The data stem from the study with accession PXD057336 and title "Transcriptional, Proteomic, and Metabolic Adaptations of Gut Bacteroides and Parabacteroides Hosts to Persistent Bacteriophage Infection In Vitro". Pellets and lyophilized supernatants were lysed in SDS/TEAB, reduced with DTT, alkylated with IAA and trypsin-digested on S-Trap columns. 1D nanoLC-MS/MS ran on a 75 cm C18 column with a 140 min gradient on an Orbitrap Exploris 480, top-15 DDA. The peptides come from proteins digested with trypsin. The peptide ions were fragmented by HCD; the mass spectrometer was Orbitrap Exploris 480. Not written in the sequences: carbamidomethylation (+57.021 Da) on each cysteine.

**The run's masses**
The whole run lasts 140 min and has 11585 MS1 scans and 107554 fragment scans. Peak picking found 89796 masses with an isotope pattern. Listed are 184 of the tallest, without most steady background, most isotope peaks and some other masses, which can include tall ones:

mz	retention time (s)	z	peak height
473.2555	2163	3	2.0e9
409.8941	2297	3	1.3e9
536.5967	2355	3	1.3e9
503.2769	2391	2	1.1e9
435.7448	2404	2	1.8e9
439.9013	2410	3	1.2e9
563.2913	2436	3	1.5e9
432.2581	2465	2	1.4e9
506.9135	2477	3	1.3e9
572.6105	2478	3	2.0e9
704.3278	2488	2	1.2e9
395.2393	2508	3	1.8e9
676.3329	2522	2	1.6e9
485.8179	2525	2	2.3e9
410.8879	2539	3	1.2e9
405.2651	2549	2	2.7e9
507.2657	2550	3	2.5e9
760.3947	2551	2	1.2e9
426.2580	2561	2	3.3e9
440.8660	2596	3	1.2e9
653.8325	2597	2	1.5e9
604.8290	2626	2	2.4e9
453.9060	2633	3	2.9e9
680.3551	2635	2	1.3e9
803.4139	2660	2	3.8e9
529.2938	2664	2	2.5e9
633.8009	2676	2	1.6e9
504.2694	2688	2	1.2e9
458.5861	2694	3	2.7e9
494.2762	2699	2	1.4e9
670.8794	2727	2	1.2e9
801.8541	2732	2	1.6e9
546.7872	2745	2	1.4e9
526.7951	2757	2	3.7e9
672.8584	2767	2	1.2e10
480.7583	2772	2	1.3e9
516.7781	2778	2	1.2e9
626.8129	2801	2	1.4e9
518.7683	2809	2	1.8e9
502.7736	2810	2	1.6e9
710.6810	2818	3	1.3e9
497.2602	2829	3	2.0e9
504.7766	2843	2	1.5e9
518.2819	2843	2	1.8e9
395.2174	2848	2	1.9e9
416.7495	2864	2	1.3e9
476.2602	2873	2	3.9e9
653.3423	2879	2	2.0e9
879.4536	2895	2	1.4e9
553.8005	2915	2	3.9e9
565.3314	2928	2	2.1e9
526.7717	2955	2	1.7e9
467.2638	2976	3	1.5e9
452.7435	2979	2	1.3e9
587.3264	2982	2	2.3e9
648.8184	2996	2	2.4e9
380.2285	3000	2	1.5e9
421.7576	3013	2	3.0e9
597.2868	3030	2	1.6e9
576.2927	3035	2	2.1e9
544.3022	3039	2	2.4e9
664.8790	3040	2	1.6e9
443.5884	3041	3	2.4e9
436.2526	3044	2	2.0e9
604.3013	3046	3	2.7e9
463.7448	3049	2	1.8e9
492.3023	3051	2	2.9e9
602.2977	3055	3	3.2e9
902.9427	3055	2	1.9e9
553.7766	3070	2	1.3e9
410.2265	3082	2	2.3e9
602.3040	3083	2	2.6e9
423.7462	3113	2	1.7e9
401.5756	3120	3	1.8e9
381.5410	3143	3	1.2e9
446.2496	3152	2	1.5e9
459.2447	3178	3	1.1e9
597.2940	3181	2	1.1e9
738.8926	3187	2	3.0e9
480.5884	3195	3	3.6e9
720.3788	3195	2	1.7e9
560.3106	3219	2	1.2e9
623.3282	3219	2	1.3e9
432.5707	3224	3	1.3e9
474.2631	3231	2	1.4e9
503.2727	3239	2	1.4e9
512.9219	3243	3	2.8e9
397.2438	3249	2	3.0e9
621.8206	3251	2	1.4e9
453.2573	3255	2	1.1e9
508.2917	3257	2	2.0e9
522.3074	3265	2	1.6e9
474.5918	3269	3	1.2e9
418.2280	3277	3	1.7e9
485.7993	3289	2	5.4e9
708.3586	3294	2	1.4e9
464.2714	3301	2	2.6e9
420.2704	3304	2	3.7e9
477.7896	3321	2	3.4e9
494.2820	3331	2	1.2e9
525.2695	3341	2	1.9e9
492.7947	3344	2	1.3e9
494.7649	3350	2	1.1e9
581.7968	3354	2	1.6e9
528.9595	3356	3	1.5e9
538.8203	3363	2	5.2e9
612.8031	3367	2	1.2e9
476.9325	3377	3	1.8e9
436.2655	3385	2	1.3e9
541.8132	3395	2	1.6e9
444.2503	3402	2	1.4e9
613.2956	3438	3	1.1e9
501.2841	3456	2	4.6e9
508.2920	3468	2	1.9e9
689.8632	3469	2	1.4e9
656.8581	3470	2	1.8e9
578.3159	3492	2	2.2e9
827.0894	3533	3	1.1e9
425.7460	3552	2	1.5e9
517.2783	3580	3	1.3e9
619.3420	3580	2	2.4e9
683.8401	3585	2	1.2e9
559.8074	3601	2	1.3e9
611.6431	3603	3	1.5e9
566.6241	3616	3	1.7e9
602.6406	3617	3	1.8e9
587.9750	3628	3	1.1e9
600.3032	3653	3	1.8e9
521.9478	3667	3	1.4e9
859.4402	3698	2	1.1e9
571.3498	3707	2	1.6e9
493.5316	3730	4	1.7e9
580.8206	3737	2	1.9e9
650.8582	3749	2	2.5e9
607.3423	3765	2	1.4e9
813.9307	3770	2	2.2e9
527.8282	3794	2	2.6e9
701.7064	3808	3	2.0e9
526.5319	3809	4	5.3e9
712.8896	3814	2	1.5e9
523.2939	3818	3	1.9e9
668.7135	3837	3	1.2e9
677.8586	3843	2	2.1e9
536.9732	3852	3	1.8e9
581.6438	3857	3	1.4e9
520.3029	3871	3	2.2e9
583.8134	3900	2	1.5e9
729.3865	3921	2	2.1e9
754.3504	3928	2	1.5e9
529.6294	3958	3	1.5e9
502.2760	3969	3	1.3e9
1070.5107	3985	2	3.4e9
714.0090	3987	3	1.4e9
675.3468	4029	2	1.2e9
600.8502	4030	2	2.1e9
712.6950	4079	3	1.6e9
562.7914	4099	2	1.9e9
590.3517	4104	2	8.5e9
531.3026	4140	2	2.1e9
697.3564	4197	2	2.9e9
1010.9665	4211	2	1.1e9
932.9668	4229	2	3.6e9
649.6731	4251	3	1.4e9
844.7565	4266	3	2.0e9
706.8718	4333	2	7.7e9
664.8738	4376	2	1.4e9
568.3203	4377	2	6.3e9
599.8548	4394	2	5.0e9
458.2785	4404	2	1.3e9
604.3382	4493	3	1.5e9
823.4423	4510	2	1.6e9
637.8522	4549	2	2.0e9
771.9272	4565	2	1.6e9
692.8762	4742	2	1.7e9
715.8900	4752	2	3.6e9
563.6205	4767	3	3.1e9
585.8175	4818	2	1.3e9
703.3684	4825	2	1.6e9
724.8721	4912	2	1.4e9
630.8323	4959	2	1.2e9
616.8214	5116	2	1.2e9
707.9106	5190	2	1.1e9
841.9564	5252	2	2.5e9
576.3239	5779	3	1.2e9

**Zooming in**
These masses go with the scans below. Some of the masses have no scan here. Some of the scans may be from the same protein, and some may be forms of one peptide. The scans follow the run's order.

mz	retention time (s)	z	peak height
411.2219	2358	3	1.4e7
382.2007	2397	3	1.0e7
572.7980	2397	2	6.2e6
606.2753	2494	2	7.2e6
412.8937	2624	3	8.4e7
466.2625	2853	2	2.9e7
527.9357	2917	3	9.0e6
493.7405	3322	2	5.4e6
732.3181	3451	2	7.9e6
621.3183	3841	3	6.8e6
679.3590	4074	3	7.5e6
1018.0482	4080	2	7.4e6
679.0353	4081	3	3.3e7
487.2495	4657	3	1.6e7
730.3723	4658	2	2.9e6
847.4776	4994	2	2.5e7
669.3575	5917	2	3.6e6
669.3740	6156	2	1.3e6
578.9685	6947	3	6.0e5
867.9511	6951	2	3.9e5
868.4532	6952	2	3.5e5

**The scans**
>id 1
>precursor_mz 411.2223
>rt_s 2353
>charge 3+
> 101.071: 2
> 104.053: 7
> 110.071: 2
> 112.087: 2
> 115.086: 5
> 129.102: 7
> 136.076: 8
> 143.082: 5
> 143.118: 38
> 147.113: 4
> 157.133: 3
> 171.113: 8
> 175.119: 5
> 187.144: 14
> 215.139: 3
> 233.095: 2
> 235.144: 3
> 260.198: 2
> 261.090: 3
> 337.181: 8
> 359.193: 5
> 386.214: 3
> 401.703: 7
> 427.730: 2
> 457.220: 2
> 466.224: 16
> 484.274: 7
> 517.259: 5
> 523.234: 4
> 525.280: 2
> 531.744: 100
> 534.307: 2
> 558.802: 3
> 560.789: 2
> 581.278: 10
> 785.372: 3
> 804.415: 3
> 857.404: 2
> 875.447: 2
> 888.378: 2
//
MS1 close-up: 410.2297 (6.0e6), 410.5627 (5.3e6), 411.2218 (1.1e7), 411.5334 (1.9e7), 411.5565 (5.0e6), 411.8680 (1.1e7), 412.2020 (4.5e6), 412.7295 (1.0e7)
Likeliest peptide: ASVTGSVASLQ(-17.03)TK
Probability: 0.30
Competing matches: TIANQRSWQK, 0.05
Another sequence also explains some of the peaks.
From: SusC/RagA family TonB-linked outer membrane protein (B5F32_19705, A0A1Y4I370, Parabacteroides distasonis), if the peptide is right
Peak labels for the first candidate:
129.10  y1-H2O
147.11  y1
359.19  b4

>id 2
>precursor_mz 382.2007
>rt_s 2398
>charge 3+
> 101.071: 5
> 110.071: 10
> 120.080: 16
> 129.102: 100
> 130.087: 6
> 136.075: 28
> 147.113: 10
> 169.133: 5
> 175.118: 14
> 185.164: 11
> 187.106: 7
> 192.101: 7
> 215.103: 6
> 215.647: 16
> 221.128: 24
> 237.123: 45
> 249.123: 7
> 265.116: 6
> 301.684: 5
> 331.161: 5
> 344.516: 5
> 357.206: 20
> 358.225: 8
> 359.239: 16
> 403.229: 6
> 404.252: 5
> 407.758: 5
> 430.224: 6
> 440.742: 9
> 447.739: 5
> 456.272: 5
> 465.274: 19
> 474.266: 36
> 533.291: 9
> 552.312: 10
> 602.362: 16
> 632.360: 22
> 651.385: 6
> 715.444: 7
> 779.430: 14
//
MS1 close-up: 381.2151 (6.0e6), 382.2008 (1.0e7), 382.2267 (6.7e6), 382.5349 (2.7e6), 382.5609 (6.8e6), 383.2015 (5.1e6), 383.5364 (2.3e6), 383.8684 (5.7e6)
Likeliest peptide: TYTFVEKEK
Probability: 0.99
From: DUF5117 domain-containing protein (DWZ95_10335, A0A415N9B0, Bacteroides intestinalis)
Peak labels:
120.08  immonium F
129.10  y1-H2O
130.09  y1-NH3
136.08  immonium Y
147.11  y1
237.12  a2
265.12  b2
404.25  y3
440.74  y7++
533.29  y4
632.36  y5
779.43  y6
Apparently also in the isolation window: SKDVLKDALR [z=3] - y1 175.12, b3 331.16, y3 359.24, y4 474.27, y5 602.36, y6 715.44

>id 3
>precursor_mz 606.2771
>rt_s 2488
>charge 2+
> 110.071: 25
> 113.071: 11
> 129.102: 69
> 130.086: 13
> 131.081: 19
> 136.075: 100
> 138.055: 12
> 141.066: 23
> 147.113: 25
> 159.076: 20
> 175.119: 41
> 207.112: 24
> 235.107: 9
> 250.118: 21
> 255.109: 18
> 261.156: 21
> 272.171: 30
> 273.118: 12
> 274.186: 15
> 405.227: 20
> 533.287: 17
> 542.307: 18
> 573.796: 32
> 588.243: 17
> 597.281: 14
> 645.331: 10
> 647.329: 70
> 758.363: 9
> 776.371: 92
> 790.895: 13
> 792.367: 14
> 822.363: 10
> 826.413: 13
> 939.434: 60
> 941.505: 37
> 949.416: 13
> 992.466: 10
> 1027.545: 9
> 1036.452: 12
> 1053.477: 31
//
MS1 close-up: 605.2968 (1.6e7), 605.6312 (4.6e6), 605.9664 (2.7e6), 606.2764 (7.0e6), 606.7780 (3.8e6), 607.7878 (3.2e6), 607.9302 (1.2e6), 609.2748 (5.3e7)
Likeliest peptide: GTNYENQMVR
Probability: 0.99
From: DUF5117 domain-containing protein (DWZ95_10335, A0A415N9B0, Bacteroides intestinalis)
Peak labels:
131.08  a2
136.08  immonium Y
141.07  b2-H2O
159.08  b2
175.12  y1
255.11  b3-H2O
273.12  b3
274.19  y2
405.23  y3
533.29  y4
647.33  y5
758.36  y6-H2O
776.37  y6
939.43  y7
1036.45  y8-NH3
1053.48  y8

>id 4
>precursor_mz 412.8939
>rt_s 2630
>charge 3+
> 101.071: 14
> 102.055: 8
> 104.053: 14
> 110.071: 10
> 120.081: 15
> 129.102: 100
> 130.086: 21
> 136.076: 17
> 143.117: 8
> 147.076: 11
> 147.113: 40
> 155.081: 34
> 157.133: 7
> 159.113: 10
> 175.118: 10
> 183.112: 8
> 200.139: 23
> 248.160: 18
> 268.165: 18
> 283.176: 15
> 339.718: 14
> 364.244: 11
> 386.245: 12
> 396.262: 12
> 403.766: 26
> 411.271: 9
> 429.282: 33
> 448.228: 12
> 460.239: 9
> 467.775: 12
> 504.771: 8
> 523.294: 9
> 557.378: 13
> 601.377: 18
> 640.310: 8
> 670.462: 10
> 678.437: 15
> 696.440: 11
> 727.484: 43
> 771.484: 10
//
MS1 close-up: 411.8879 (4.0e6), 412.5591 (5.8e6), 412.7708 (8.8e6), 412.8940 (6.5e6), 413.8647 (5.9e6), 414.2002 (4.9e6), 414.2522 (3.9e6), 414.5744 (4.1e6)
Likeliest peptide: SSQYGIANLKR
Probability: 0.85
From: DUF5117 domain-containing protein (DWZ95_10335, A0A415N9B0, Bacteroides intestinalis)
Peak labels:
101.07  immonium Q
136.08  immonium Y
147.08  a2
175.12  y1
200.14  y3-NH3++
386.25  y7++
467.78  y8++
523.29  y9-NH3++
601.38  y5
771.48  y7

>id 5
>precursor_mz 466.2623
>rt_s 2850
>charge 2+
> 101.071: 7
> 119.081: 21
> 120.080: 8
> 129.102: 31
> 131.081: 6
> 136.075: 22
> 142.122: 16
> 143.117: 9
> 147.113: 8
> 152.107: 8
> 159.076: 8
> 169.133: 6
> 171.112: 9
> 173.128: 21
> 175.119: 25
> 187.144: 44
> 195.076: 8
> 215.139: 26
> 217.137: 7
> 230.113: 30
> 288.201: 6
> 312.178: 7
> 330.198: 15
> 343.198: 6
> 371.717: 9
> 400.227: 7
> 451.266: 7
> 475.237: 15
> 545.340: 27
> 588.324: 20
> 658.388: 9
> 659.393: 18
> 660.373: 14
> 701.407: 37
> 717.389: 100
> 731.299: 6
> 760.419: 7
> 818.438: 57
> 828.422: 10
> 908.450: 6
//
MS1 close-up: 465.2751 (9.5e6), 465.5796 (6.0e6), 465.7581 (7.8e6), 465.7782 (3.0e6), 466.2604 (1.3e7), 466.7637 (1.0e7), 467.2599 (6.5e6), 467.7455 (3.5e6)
Likeliest peptide: LTGDGSIIR
Probability: 0.99
From: DUF5117 domain-containing protein (DWZ95_10335, A0A415N9B0, Bacteroides intestinalis)
Peak labels:
131.08  int TG-CO
159.08  int TG
175.12  y1
187.14  a2
215.14  b2
288.20  y2
545.34  y5
660.37  y6
717.39  y7
818.44  y8

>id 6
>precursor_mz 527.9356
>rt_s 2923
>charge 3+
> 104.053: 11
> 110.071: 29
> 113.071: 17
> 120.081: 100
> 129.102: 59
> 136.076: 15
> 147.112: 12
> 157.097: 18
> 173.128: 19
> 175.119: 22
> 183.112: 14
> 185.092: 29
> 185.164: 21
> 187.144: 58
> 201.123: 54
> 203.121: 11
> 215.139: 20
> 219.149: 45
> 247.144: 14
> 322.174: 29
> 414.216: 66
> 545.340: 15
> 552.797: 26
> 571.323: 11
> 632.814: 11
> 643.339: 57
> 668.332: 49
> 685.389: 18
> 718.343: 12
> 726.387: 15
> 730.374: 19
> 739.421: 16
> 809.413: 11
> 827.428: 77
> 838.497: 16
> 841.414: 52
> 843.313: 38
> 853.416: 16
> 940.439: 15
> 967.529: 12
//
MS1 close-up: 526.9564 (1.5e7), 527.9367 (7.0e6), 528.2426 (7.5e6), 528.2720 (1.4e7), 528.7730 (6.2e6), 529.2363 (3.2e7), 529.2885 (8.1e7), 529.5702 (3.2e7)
Likeliest peptide: FVACHEVGHSLGLR
Probability: 0.99
From: DUF5117 domain-containing protein (DWZ95_10335, A0A415N9B0, Bacteroides intestinalis)
Peak labels:
110.07  immonium H
120.08  immonium F
175.12  y1
219.15  a2
247.14  b2
545.34  y5
552.80  y10++
632.81  y11++
668.33  y12++
739.42  y7
838.50  y8
967.53  y9

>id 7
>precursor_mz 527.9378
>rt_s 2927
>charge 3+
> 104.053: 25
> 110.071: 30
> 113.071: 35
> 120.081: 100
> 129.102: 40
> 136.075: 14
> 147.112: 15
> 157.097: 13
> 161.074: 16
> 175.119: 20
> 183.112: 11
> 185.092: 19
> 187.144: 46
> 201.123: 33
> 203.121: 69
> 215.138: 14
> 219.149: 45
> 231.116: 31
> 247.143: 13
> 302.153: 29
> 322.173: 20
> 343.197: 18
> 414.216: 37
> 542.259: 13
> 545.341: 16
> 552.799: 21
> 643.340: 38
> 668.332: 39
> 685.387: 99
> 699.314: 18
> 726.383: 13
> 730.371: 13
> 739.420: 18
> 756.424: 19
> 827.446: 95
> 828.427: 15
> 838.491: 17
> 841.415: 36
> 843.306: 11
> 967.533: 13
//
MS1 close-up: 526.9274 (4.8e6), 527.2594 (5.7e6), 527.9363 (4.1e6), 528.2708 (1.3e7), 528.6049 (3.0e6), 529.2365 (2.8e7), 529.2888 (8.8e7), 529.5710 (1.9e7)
Same precursor as scan 6 and at about the same time. The peaks in common include that scan's b2, y1, y5, y7, y8, y9, y10++ and y12++.
Likeliest peptide: FVACHEVGHSLGLR
Probability: 0.99
From: DUF5117 domain-containing protein (DWZ95_10335, A0A415N9B0, Bacteroides intestinalis)
Peak labels:
110.07  immonium H
120.08  immonium F
175.12  y1
219.15  a2
247.14  b2
545.34  y5
552.80  y10++
668.33  y12++
739.42  y7
838.49  y8
967.53  y9

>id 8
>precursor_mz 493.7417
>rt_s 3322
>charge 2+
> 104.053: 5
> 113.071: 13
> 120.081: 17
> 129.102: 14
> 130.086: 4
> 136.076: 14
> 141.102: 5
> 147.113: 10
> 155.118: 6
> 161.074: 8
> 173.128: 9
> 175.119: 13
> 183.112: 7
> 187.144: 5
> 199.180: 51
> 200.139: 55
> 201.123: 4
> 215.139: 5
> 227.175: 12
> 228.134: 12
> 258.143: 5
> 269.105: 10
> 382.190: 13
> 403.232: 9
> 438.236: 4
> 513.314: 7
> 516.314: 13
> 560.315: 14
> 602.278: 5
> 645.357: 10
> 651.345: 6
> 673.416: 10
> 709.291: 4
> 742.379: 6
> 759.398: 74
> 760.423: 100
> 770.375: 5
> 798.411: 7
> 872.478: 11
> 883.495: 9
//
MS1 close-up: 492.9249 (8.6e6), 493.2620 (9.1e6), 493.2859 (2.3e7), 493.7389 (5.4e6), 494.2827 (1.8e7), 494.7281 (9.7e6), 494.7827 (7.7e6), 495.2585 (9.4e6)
Likeliest peptide: GMFNVYQK
Probability: 0.90
From: DUF5117 domain-containing protein (DWZ95_10335, A0A415N9B0, Bacteroides intestinalis)
Peak labels:
104.05  immonium M
120.08  immonium F
129.10  y1-H2O
130.09  y1-NH3
136.08  immonium Y
147.11  y1
161.07  a2
258.14  y2-NH3
438.24  y3
651.35  y5
798.41  y6
Apparently also in the isolation window: LINEIVER [z=2] - y1 175.12, b2 227.18, y3 403.23, y4 516.31, y5 645.36, y6 759.40, y7 872.48

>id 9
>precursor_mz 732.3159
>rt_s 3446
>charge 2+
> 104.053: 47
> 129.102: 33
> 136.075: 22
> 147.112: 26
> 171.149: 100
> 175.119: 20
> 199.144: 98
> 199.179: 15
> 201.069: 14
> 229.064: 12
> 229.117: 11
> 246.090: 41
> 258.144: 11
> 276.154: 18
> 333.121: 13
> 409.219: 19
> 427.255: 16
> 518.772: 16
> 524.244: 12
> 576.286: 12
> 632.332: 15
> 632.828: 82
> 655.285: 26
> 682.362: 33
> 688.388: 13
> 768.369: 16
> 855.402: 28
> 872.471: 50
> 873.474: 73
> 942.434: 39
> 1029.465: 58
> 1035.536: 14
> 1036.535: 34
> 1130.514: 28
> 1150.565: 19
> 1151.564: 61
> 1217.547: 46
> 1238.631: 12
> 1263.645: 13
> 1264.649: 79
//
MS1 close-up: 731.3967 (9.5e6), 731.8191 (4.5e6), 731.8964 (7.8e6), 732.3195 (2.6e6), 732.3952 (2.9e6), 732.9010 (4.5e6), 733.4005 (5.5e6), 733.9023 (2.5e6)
Likeliest peptide: MNSTSSSIMDYAR via the M+1 peak
Probability: 0.99
From: DUF5117 domain-containing protein (DWZ95_10335, A0A415N9B0, Bacteroides intestinalis)
Peak labels:
104.05  immonium M
136.08  immonium Y
175.12  y1
229.06  b2-NH3
246.09  b2
333.12  b3
409.22  y3
524.24  y4
655.29  y5
768.37  y6
855.40  y7
942.43  y8
1029.47  y9
1130.51  y10
1217.55  y11

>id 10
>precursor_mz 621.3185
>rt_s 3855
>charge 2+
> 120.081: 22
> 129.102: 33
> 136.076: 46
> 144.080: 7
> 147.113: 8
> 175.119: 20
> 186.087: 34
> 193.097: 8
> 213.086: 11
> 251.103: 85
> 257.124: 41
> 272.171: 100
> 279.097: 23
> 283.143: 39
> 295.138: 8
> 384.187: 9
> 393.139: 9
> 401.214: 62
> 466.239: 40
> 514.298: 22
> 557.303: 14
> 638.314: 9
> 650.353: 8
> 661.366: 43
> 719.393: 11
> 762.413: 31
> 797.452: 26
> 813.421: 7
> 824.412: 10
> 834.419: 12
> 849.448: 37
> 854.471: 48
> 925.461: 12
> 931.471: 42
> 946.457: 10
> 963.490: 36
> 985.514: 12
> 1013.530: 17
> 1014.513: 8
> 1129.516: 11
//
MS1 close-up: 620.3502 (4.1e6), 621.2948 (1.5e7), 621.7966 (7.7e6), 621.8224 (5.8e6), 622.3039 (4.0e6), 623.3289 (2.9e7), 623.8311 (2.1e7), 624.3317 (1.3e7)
Likeliest peptide: ANAMGPSILDPR
Probability: 0.99
From: DUF5117 domain-containing protein (DWZ95_10335, A0A415N9B0, Bacteroides intestinalis)
Peak labels:
175.12  y1
186.09  b2
257.12  b3
272.17  y2
797.45  y7
854.47  y8
985.51  y9
Apparently also in the isolation window: DYNSTFIPER [z=2] - b2 279.10, b3 393.14, y3 401.21, y4 514.30, y5 661.37, y6 762.41, y7 849.45, y8 963.49

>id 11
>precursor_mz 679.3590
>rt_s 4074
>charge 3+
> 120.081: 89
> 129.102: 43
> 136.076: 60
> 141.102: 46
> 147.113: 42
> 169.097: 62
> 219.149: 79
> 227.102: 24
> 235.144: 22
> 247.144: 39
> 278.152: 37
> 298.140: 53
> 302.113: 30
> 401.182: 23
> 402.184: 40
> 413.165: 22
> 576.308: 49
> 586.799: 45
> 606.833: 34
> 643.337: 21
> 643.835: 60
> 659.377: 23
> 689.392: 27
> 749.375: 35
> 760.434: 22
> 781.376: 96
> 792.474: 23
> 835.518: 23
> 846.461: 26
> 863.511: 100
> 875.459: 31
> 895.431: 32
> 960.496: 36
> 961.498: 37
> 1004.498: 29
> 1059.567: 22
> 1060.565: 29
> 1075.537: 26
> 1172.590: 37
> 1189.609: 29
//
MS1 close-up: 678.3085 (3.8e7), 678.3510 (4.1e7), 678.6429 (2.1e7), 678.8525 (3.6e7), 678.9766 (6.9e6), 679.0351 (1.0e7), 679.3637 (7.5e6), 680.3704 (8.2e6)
Likeliest peptide: QSRPLPLAPAEDAISQSVR via the M+1 peak
Probability: 0.90
From: DUF5117 domain-containing protein (DWZ95_10335, A0A415N9B0, Bacteroides intestinalis)
Peak labels:
298.14  int PAE
413.17  int PAED
576.31  y5
586.80  y11++
689.39  y6
760.43  y7
792.47  b7
835.52  a8
863.51  b8
875.46  y8
1004.50  y9
1075.54  y10
1172.59  y11

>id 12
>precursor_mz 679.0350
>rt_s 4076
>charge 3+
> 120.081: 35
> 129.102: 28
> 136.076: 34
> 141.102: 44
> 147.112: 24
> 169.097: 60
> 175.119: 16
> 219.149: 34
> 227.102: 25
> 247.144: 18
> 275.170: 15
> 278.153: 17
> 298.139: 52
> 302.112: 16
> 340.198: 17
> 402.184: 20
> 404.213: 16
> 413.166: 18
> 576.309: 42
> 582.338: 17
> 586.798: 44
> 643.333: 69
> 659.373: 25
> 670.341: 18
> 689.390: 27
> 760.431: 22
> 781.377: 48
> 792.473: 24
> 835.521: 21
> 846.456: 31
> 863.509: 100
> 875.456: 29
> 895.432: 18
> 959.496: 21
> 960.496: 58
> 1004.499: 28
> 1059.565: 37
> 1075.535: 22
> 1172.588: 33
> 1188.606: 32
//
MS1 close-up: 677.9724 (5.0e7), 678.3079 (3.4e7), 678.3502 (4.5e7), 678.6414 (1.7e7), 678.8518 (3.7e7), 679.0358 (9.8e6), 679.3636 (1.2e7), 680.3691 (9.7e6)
Likeliest peptide: QSRPLPLAPAEDAISQSVR
Probability: 0.99
From: DUF5117 domain-containing protein (DWZ95_10335, A0A415N9B0, Bacteroides intestinalis)
Peak labels:
175.12  y1
340.20  b6++
413.17  int PAED
576.31  y5
582.34  b5
586.80  y11++
670.34  y13-NH3++
689.39  y6
760.43  y7
792.47  b7
863.51  b8
875.46  y8
1004.50  y9
1075.54  y10
1172.59  y11
Apparently also in the isolation window: APEVNWAAIEQK [z=2] - y1 147.11, b2 169.10, y2 275.17, b3 298.14, y3 404.21, y6 659.37, y8 959.50

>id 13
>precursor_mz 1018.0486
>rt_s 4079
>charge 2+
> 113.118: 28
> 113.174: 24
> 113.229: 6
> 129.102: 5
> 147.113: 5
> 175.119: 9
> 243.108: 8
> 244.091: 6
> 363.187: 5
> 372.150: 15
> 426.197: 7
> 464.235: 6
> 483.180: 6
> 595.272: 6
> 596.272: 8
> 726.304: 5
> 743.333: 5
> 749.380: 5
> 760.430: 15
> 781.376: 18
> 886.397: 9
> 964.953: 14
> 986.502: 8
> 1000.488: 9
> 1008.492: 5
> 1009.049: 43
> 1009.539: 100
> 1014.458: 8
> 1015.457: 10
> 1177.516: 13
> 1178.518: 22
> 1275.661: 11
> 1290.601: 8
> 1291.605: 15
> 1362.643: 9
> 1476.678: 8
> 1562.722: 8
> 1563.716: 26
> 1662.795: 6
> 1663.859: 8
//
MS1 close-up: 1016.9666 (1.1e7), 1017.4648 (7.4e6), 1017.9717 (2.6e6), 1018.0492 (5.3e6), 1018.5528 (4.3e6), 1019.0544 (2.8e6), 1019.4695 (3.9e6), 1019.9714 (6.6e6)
Likeliest peptide: QSRPLPLAPAEDAISQSVR
Probability: 0.60
From: DUF5117 domain-containing protein (DWZ95_10335, A0A415N9B0, Bacteroides intestinalis), if the peptide is right
Peak labels:
175.12  y1
760.43  y7
986.50  y9-H2O
1009.05  p-H2O++
1009.54  p-NH3++
1275.66  b12

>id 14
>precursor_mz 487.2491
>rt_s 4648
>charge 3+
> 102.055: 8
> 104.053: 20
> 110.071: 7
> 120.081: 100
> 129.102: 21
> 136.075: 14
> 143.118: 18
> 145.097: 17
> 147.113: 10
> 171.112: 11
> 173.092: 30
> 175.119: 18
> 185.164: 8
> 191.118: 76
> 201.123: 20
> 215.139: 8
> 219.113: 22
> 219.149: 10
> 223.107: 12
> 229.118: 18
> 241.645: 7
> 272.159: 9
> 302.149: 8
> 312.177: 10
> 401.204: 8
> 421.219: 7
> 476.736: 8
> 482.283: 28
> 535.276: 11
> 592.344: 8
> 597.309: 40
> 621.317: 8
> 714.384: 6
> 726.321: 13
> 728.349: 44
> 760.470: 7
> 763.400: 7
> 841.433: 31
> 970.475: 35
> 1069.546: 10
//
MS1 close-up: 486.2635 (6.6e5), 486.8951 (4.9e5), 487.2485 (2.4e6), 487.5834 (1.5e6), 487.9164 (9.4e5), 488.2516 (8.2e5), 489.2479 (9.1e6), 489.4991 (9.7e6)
Likeliest peptide: AFTAVELMDGLHR
Probability: 0.99
From: DUF5117 domain-containing protein (DWZ95_10335, A0A415N9B0, Bacteroides intestinalis)
Peak labels:
102.06  immonium E
104.05  immonium M
110.07  immonium H
120.08  immonium F
143.12  int AV-CO
145.10  int TA-CO
171.11  int AV
173.09  int TA
175.12  y1
191.12  a2
201.12  int VE-CO
219.11  b2
229.12  int VE
241.65  y4++
272.16  int TAV
302.15  b3-H2O
312.18  y2
401.20  int TAVE
421.22  y7++
476.74  y8-H2O++
482.28  y4
535.28  y9++
597.31  y5
621.32  y11++
714.38  b7-H2O
728.35  y6
841.43  y7
970.48  y8
1069.55  y9

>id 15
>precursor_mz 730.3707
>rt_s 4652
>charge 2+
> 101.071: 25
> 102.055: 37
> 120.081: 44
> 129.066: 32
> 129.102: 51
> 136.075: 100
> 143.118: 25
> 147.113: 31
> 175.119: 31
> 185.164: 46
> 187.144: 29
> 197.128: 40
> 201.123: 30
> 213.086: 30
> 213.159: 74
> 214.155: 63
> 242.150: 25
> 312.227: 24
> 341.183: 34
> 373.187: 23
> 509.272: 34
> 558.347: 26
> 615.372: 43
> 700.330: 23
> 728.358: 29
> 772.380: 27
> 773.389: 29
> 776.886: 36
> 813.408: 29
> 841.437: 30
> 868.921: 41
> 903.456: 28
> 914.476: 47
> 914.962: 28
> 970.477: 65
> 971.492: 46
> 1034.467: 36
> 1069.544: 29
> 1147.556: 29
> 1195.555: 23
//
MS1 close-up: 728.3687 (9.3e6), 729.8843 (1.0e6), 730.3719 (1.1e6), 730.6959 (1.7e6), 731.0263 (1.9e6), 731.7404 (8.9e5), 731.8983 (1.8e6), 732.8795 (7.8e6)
Same neutral mass as scan 14, at another charge and at about the same time. Shared peaks include scan 14's y1, y7, y8 and y9.
Likeliest peptide: AFTAVELMDGLHR
Probability: 0.90
From: DUF5117 domain-containing protein (DWZ95_10335, A0A415N9B0, Bacteroides intestinalis)
Peak labels:
102.06  immonium E
120.08  immonium F
175.12  y1
373.19  b4-H2O
841.44  y7
970.48  y8
1069.54  y9

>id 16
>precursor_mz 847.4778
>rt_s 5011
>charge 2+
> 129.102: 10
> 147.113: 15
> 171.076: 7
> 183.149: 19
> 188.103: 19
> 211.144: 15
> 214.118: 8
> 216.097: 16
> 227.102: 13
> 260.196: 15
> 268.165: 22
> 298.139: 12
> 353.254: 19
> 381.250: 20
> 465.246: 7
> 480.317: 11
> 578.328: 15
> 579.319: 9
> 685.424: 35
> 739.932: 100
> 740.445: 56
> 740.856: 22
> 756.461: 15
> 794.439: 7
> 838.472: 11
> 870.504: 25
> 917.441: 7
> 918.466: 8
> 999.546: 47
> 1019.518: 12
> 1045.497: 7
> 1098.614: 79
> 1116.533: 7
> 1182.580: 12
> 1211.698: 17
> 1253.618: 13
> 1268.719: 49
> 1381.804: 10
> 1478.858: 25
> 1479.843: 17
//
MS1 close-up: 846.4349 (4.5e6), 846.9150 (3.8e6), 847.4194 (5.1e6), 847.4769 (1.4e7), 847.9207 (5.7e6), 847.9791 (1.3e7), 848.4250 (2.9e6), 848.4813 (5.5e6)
Likeliest peptide: NTPLGIVENAPTQVLK
Probability: 0.99
From: DUF5117 domain-containing protein (DWZ95_10335, A0A415N9B0, Bacteroides intestinalis)
Peak labels:
129.10  y1-H2O
147.11  y1
183.15  int PL-CO
188.10  a2
211.14  int PL
216.10  b2
260.20  y2
268.17  int PLG
381.25  int PLGI
465.25  b5-H2O
480.32  int PLGIV
578.33  b6-H2O
685.42  y6
739.93  y14++
756.46  y7
838.47  p-H2O++
870.50  y8
999.55  y9
1098.61  y10
1211.70  y11
1268.72  y12
1381.80  y13
1478.86  y14
Apparently also in the isolation window: VNPEAYTNMANDILK [z=2] - b2 214.12, y8 918.47, y9 1019.52, y10 1182.58, y11 1253.62

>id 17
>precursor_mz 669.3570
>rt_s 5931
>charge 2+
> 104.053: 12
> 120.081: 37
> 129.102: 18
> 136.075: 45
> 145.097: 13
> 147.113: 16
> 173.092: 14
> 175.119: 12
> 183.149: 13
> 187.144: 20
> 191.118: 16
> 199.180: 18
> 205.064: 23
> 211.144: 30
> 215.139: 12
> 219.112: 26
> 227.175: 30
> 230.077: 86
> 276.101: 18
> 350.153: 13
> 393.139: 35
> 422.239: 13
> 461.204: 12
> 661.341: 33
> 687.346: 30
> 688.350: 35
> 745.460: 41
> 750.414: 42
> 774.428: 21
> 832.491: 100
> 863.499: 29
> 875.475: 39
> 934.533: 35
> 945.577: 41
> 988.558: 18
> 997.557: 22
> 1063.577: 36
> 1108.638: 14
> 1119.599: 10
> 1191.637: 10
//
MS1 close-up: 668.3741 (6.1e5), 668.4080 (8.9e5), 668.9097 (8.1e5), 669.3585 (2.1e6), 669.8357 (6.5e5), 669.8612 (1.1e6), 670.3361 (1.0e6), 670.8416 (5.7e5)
Likeliest peptide: DNYISPLIAGFK
Probability: 0.99
From: DUF5117 domain-containing protein (DWZ95_10335, A0A415N9B0, Bacteroides intestinalis)
Peak labels:
120.08  immonium F
129.10  y1-H2O
136.08  immonium Y
147.11  y1
230.08  b2
393.14  b3
422.24  y4
745.46  y7
832.49  y8
945.58  y9
1108.64  y10

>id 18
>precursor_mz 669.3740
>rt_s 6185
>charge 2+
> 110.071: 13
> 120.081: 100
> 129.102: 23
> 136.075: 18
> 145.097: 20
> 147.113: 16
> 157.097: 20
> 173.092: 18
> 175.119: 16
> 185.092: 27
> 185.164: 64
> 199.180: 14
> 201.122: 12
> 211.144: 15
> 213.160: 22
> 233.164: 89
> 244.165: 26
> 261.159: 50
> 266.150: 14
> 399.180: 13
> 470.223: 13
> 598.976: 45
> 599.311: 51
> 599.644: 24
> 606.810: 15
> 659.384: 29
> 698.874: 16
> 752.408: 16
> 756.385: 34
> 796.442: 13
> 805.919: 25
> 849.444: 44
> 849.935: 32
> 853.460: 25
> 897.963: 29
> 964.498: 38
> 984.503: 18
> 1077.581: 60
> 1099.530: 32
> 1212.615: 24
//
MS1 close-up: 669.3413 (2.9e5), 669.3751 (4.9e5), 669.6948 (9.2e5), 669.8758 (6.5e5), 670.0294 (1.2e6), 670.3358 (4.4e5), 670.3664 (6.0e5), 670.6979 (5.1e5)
Likeliest peptide: FLLDEVLTYPK
Probability: 0.90
From: DUF5117 domain-containing protein (DWZ95_10335, A0A415N9B0, Bacteroides intestinalis)
Peak labels:
120.08  immonium F
129.10  y1-H2O
136.08  immonium Y
147.11  y1
233.16  a2
244.17  y2
261.16  b2
964.50  y8
1077.58  y9
Apparently also in the isolation window: LVPSVDALLDMGHGVNLTR [z=3] - y1 175.12, b2 213.16, y6 659.38, y7 796.44, y8 853.46, y9 984.50, y10 1099.53, y11 1212.62

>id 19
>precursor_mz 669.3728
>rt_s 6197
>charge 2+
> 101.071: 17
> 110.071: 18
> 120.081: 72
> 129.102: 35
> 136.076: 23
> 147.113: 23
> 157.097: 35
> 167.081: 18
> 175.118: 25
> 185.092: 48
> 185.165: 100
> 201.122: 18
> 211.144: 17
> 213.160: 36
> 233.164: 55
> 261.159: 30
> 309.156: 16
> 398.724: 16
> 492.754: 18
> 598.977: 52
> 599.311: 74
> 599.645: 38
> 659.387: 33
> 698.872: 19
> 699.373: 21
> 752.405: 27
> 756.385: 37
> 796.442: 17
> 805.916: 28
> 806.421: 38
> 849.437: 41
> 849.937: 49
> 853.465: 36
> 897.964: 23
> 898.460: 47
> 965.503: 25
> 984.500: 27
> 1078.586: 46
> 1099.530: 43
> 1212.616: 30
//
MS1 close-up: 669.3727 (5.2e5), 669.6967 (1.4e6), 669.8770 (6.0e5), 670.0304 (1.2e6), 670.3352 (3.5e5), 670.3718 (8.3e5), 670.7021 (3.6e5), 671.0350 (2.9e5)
Likeliest peptide: FLLDEVLTYPK
Probability: 0.60
From: DUF5117 domain-containing protein (DWZ95_10335, A0A415N9B0, Bacteroides intestinalis), if the peptide is right
Peak labels:
120.08  immonium F
129.10  y1-H2O
136.08  immonium Y
147.11  y1
233.16  a2
261.16  b2
699.37  b6-H2O
Apparently also in the isolation window: LVPSVDALLDMGHGVNLTR [z=3] - y1 175.12, b2 213.16, y6 659.39, y7 796.44, y8 853.47, y9 984.50, y10 1099.53, y11 1212.62

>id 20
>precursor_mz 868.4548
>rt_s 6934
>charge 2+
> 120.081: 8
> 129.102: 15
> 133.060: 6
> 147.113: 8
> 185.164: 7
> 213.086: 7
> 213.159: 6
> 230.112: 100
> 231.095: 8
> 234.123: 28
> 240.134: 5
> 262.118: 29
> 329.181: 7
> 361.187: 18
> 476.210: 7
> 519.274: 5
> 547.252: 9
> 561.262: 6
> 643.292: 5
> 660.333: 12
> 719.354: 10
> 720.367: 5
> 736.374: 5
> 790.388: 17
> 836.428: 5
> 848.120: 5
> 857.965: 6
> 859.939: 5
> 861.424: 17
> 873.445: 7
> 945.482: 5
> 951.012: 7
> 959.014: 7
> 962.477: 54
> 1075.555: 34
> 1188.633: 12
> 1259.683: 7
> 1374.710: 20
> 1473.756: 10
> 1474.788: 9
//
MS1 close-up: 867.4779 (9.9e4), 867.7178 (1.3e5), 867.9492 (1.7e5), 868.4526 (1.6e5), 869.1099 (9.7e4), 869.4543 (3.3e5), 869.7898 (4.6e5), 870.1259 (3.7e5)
Likeliest peptide: NFVDALITAAAESEGVK via the M+1 peak
Probability: 0.99
From: DUF5117 domain-containing protein (DWZ95_10335, A0A415N9B0, Bacteroides intestinalis)
Peak labels:
120.08  immonium F
129.10  y1-H2O
147.11  y1
234.12  a2
262.12  b2
361.19  b3
476.21  b4
519.27  y5
547.25  b5
660.33  b6
719.35  y7
790.39  y8
861.42  y9
962.48  y10
1075.56  y11
1188.63  y12
1259.68  y13
1374.71  y14
1473.76  y15

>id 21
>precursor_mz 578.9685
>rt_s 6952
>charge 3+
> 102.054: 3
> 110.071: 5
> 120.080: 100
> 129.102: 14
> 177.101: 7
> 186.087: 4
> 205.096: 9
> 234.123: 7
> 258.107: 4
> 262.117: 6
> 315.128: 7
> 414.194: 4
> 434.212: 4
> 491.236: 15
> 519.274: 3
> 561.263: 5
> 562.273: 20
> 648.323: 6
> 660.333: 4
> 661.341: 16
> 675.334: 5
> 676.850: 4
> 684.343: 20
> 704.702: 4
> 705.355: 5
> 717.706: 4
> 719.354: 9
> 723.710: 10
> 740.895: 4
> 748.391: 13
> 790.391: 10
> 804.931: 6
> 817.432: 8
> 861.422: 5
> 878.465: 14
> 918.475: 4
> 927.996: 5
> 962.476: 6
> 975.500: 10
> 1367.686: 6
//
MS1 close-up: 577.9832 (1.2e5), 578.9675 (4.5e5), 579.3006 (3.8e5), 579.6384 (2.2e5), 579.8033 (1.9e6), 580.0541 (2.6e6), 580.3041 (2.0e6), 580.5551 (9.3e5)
Likeliest peptide: NFVDALITAAAESEGVK
Probability: 0.99
From: DUF5117 domain-containing protein (DWZ95_10335, A0A415N9B0, Bacteroides intestinalis)
Peak labels:
102.05  immonium E
120.08  immonium F
129.10  y1-H2O
234.12  a2
262.12  b2
519.27  y5
648.32  y6
660.33  b6
719.35  y7
790.39  y8
861.42  y9
962.48  y10
Apparently also in the isolation window: FGGAEVFIKPASHGTGVVAGGAMR [z=4] - b2 205.10, y5 491.24, b6 561.26, y6 562.27, y7 661.34, y9 817.43, y10 918.48, y11 975.50, y15 1367.69

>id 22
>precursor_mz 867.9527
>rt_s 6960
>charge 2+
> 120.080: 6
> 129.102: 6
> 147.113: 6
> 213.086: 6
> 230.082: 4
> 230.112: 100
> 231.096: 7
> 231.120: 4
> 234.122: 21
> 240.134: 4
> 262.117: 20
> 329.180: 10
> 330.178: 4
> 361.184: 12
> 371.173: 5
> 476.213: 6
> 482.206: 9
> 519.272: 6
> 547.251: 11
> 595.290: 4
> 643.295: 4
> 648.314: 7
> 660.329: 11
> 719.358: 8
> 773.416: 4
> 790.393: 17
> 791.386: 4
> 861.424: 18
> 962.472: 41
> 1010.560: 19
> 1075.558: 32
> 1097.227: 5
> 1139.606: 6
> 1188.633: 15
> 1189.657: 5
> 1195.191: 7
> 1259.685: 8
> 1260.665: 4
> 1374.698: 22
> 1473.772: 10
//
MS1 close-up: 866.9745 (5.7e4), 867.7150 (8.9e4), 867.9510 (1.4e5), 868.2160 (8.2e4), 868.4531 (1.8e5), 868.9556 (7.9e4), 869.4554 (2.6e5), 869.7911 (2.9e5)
The same neutral mass as scan 21, in a different charge state and at about the same time. Shared peaks include scan 21's b2, b6, y5, y6, y7, y8, y9 and y10.
Likeliest peptide: NFVDALITAAAESEGVK
Probability: 0.99
From: DUF5117 domain-containing protein (DWZ95_10335, A0A415N9B0, Bacteroides intestinalis)
Peak labels:
120.08  immonium F
129.10  y1-H2O
147.11  y1
234.12  a2
262.12  b2
361.18  b3
476.21  b4
519.27  y5
547.25  b5
643.30  b6-NH3
648.31  y6
660.33  b6
719.36  y7
773.42  b7
790.39  y8
861.42  y9
962.47  y10
1075.56  y11
1188.63  y12
1259.69  y13
1374.70  y14
1473.77  y15

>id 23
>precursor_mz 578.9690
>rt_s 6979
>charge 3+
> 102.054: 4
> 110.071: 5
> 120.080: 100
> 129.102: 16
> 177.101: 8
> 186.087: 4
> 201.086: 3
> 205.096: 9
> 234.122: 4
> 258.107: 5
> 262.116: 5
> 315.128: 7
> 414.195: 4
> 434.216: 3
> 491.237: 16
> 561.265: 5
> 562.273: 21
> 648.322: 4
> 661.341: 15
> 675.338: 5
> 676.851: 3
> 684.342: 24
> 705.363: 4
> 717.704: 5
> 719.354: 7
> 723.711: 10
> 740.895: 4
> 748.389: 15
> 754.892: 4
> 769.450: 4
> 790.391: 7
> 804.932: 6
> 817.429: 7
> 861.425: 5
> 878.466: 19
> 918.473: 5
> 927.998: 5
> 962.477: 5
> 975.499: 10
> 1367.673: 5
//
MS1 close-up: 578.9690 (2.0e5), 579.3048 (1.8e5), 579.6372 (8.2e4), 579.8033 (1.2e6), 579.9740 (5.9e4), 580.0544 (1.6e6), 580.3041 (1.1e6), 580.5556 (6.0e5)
The same precursor as scan 21 and at about the same time. Shared peaks include scan 21's b2, y6, y7, y8, y9 and y10.
Likeliest peptide: NFVDALITAAAESEGVK
Probability: 0.90
From: DUF5117 domain-containing protein (DWZ95_10335, A0A415N9B0, Bacteroides intestinalis)
Peak labels:
102.05  immonium E
120.08  immonium F
129.10  y1-H2O
234.12  a2
262.12  b2
648.32  y6
719.35  y7
790.39  y8
861.43  y9
962.48  y10
Apparently also in the isolation window: FGGAEVFIKPASHGTGVVAGGAMR [z=4] - b2 205.10, y4 434.22, y5 491.24, b6 561.27, y6 562.27, y7 661.34, y9 817.43, y10 918.47, y11 975.50, y15 1367.67

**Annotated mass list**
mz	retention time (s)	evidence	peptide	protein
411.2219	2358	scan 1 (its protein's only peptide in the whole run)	ASVTGSVASLQ(-17.03)TK (only a guess)	SusC/RagA family TonB-linked outer membrane protein (A0A1Y4I370), if the peptide is right (rests on one peptide)
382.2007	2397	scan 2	TYTFVEKEK	DUF5117 domain-containing protein (A0A415N9B0)
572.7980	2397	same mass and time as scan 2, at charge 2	TYTFVEKEK	DUF5117 domain-containing protein (A0A415N9B0)
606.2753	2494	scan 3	GTNYENQMVR	DUF5117 domain-containing protein (A0A415N9B0)
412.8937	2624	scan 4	SSQYGIANLKR	DUF5117 domain-containing protein (A0A415N9B0)
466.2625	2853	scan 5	LTGDGSIIR	DUF5117 domain-containing protein (A0A415N9B0)
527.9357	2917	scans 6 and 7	FVACHEVGHSLGLR	DUF5117 domain-containing protein (A0A415N9B0)
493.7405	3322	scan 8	GMFNVYQK	DUF5117 domain-containing protein (A0A415N9B0)
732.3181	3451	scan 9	MNSTSSSIMDYAR via the M+1 peak	DUF5117 domain-containing protein (A0A415N9B0)
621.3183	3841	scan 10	ANAMGPSILDPR	DUF5117 domain-containing protein (A0A415N9B0)
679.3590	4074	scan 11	QSRPLPLAPAEDAISQSVR via the M+1 peak	DUF5117 domain-containing protein (A0A415N9B0)
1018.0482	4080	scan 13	QSRPLPLAPAEDAISQSVR (uncertain)	DUF5117 domain-containing protein (A0A415N9B0), if the peptide is right
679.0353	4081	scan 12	QSRPLPLAPAEDAISQSVR	DUF5117 domain-containing protein (A0A415N9B0)
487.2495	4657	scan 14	AFTAVELMDGLHR	DUF5117 domain-containing protein (A0A415N9B0)
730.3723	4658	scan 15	AFTAVELMDGLHR	DUF5117 domain-containing protein (A0A415N9B0)
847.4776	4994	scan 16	NTPLGIVENAPTQVLK	DUF5117 domain-containing protein (A0A415N9B0)
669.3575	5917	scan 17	DNYISPLIAGFK	DUF5117 domain-containing protein (A0A415N9B0)
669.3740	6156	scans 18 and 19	FLLDEVLTYPK	DUF5117 domain-containing protein (A0A415N9B0)
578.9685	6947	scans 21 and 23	NFVDALITAAAESEGVK	DUF5117 domain-containing protein (A0A415N9B0)
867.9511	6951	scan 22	NFVDALITAAAESEGVK	DUF5117 domain-containing protein (A0A415N9B0)
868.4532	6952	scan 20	NFVDALITAAAESEGVK via the M+1 peak	DUF5117 domain-containing protein (A0A415N9B0)

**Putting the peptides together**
- Scans 2, 3, 4, 5, 6, 7, 8, 9, 10, 11, 12, 14, 15, 16, 17, 18, 20, 21, 22 and 23: 14 peptides of DUF5117 domain-containing protein (DWZ95_10335, A0A415N9B0, Bacteroides intestinalis). These scans cover residues 57-65, 67-74, 112-121, 135-165, 380-391, 441-454, 477-489, 574-584, 643-651, 658-668, 684-699, 729-741 and 763-779 of its 875 residues. Scans 13 and 19 may belong here too.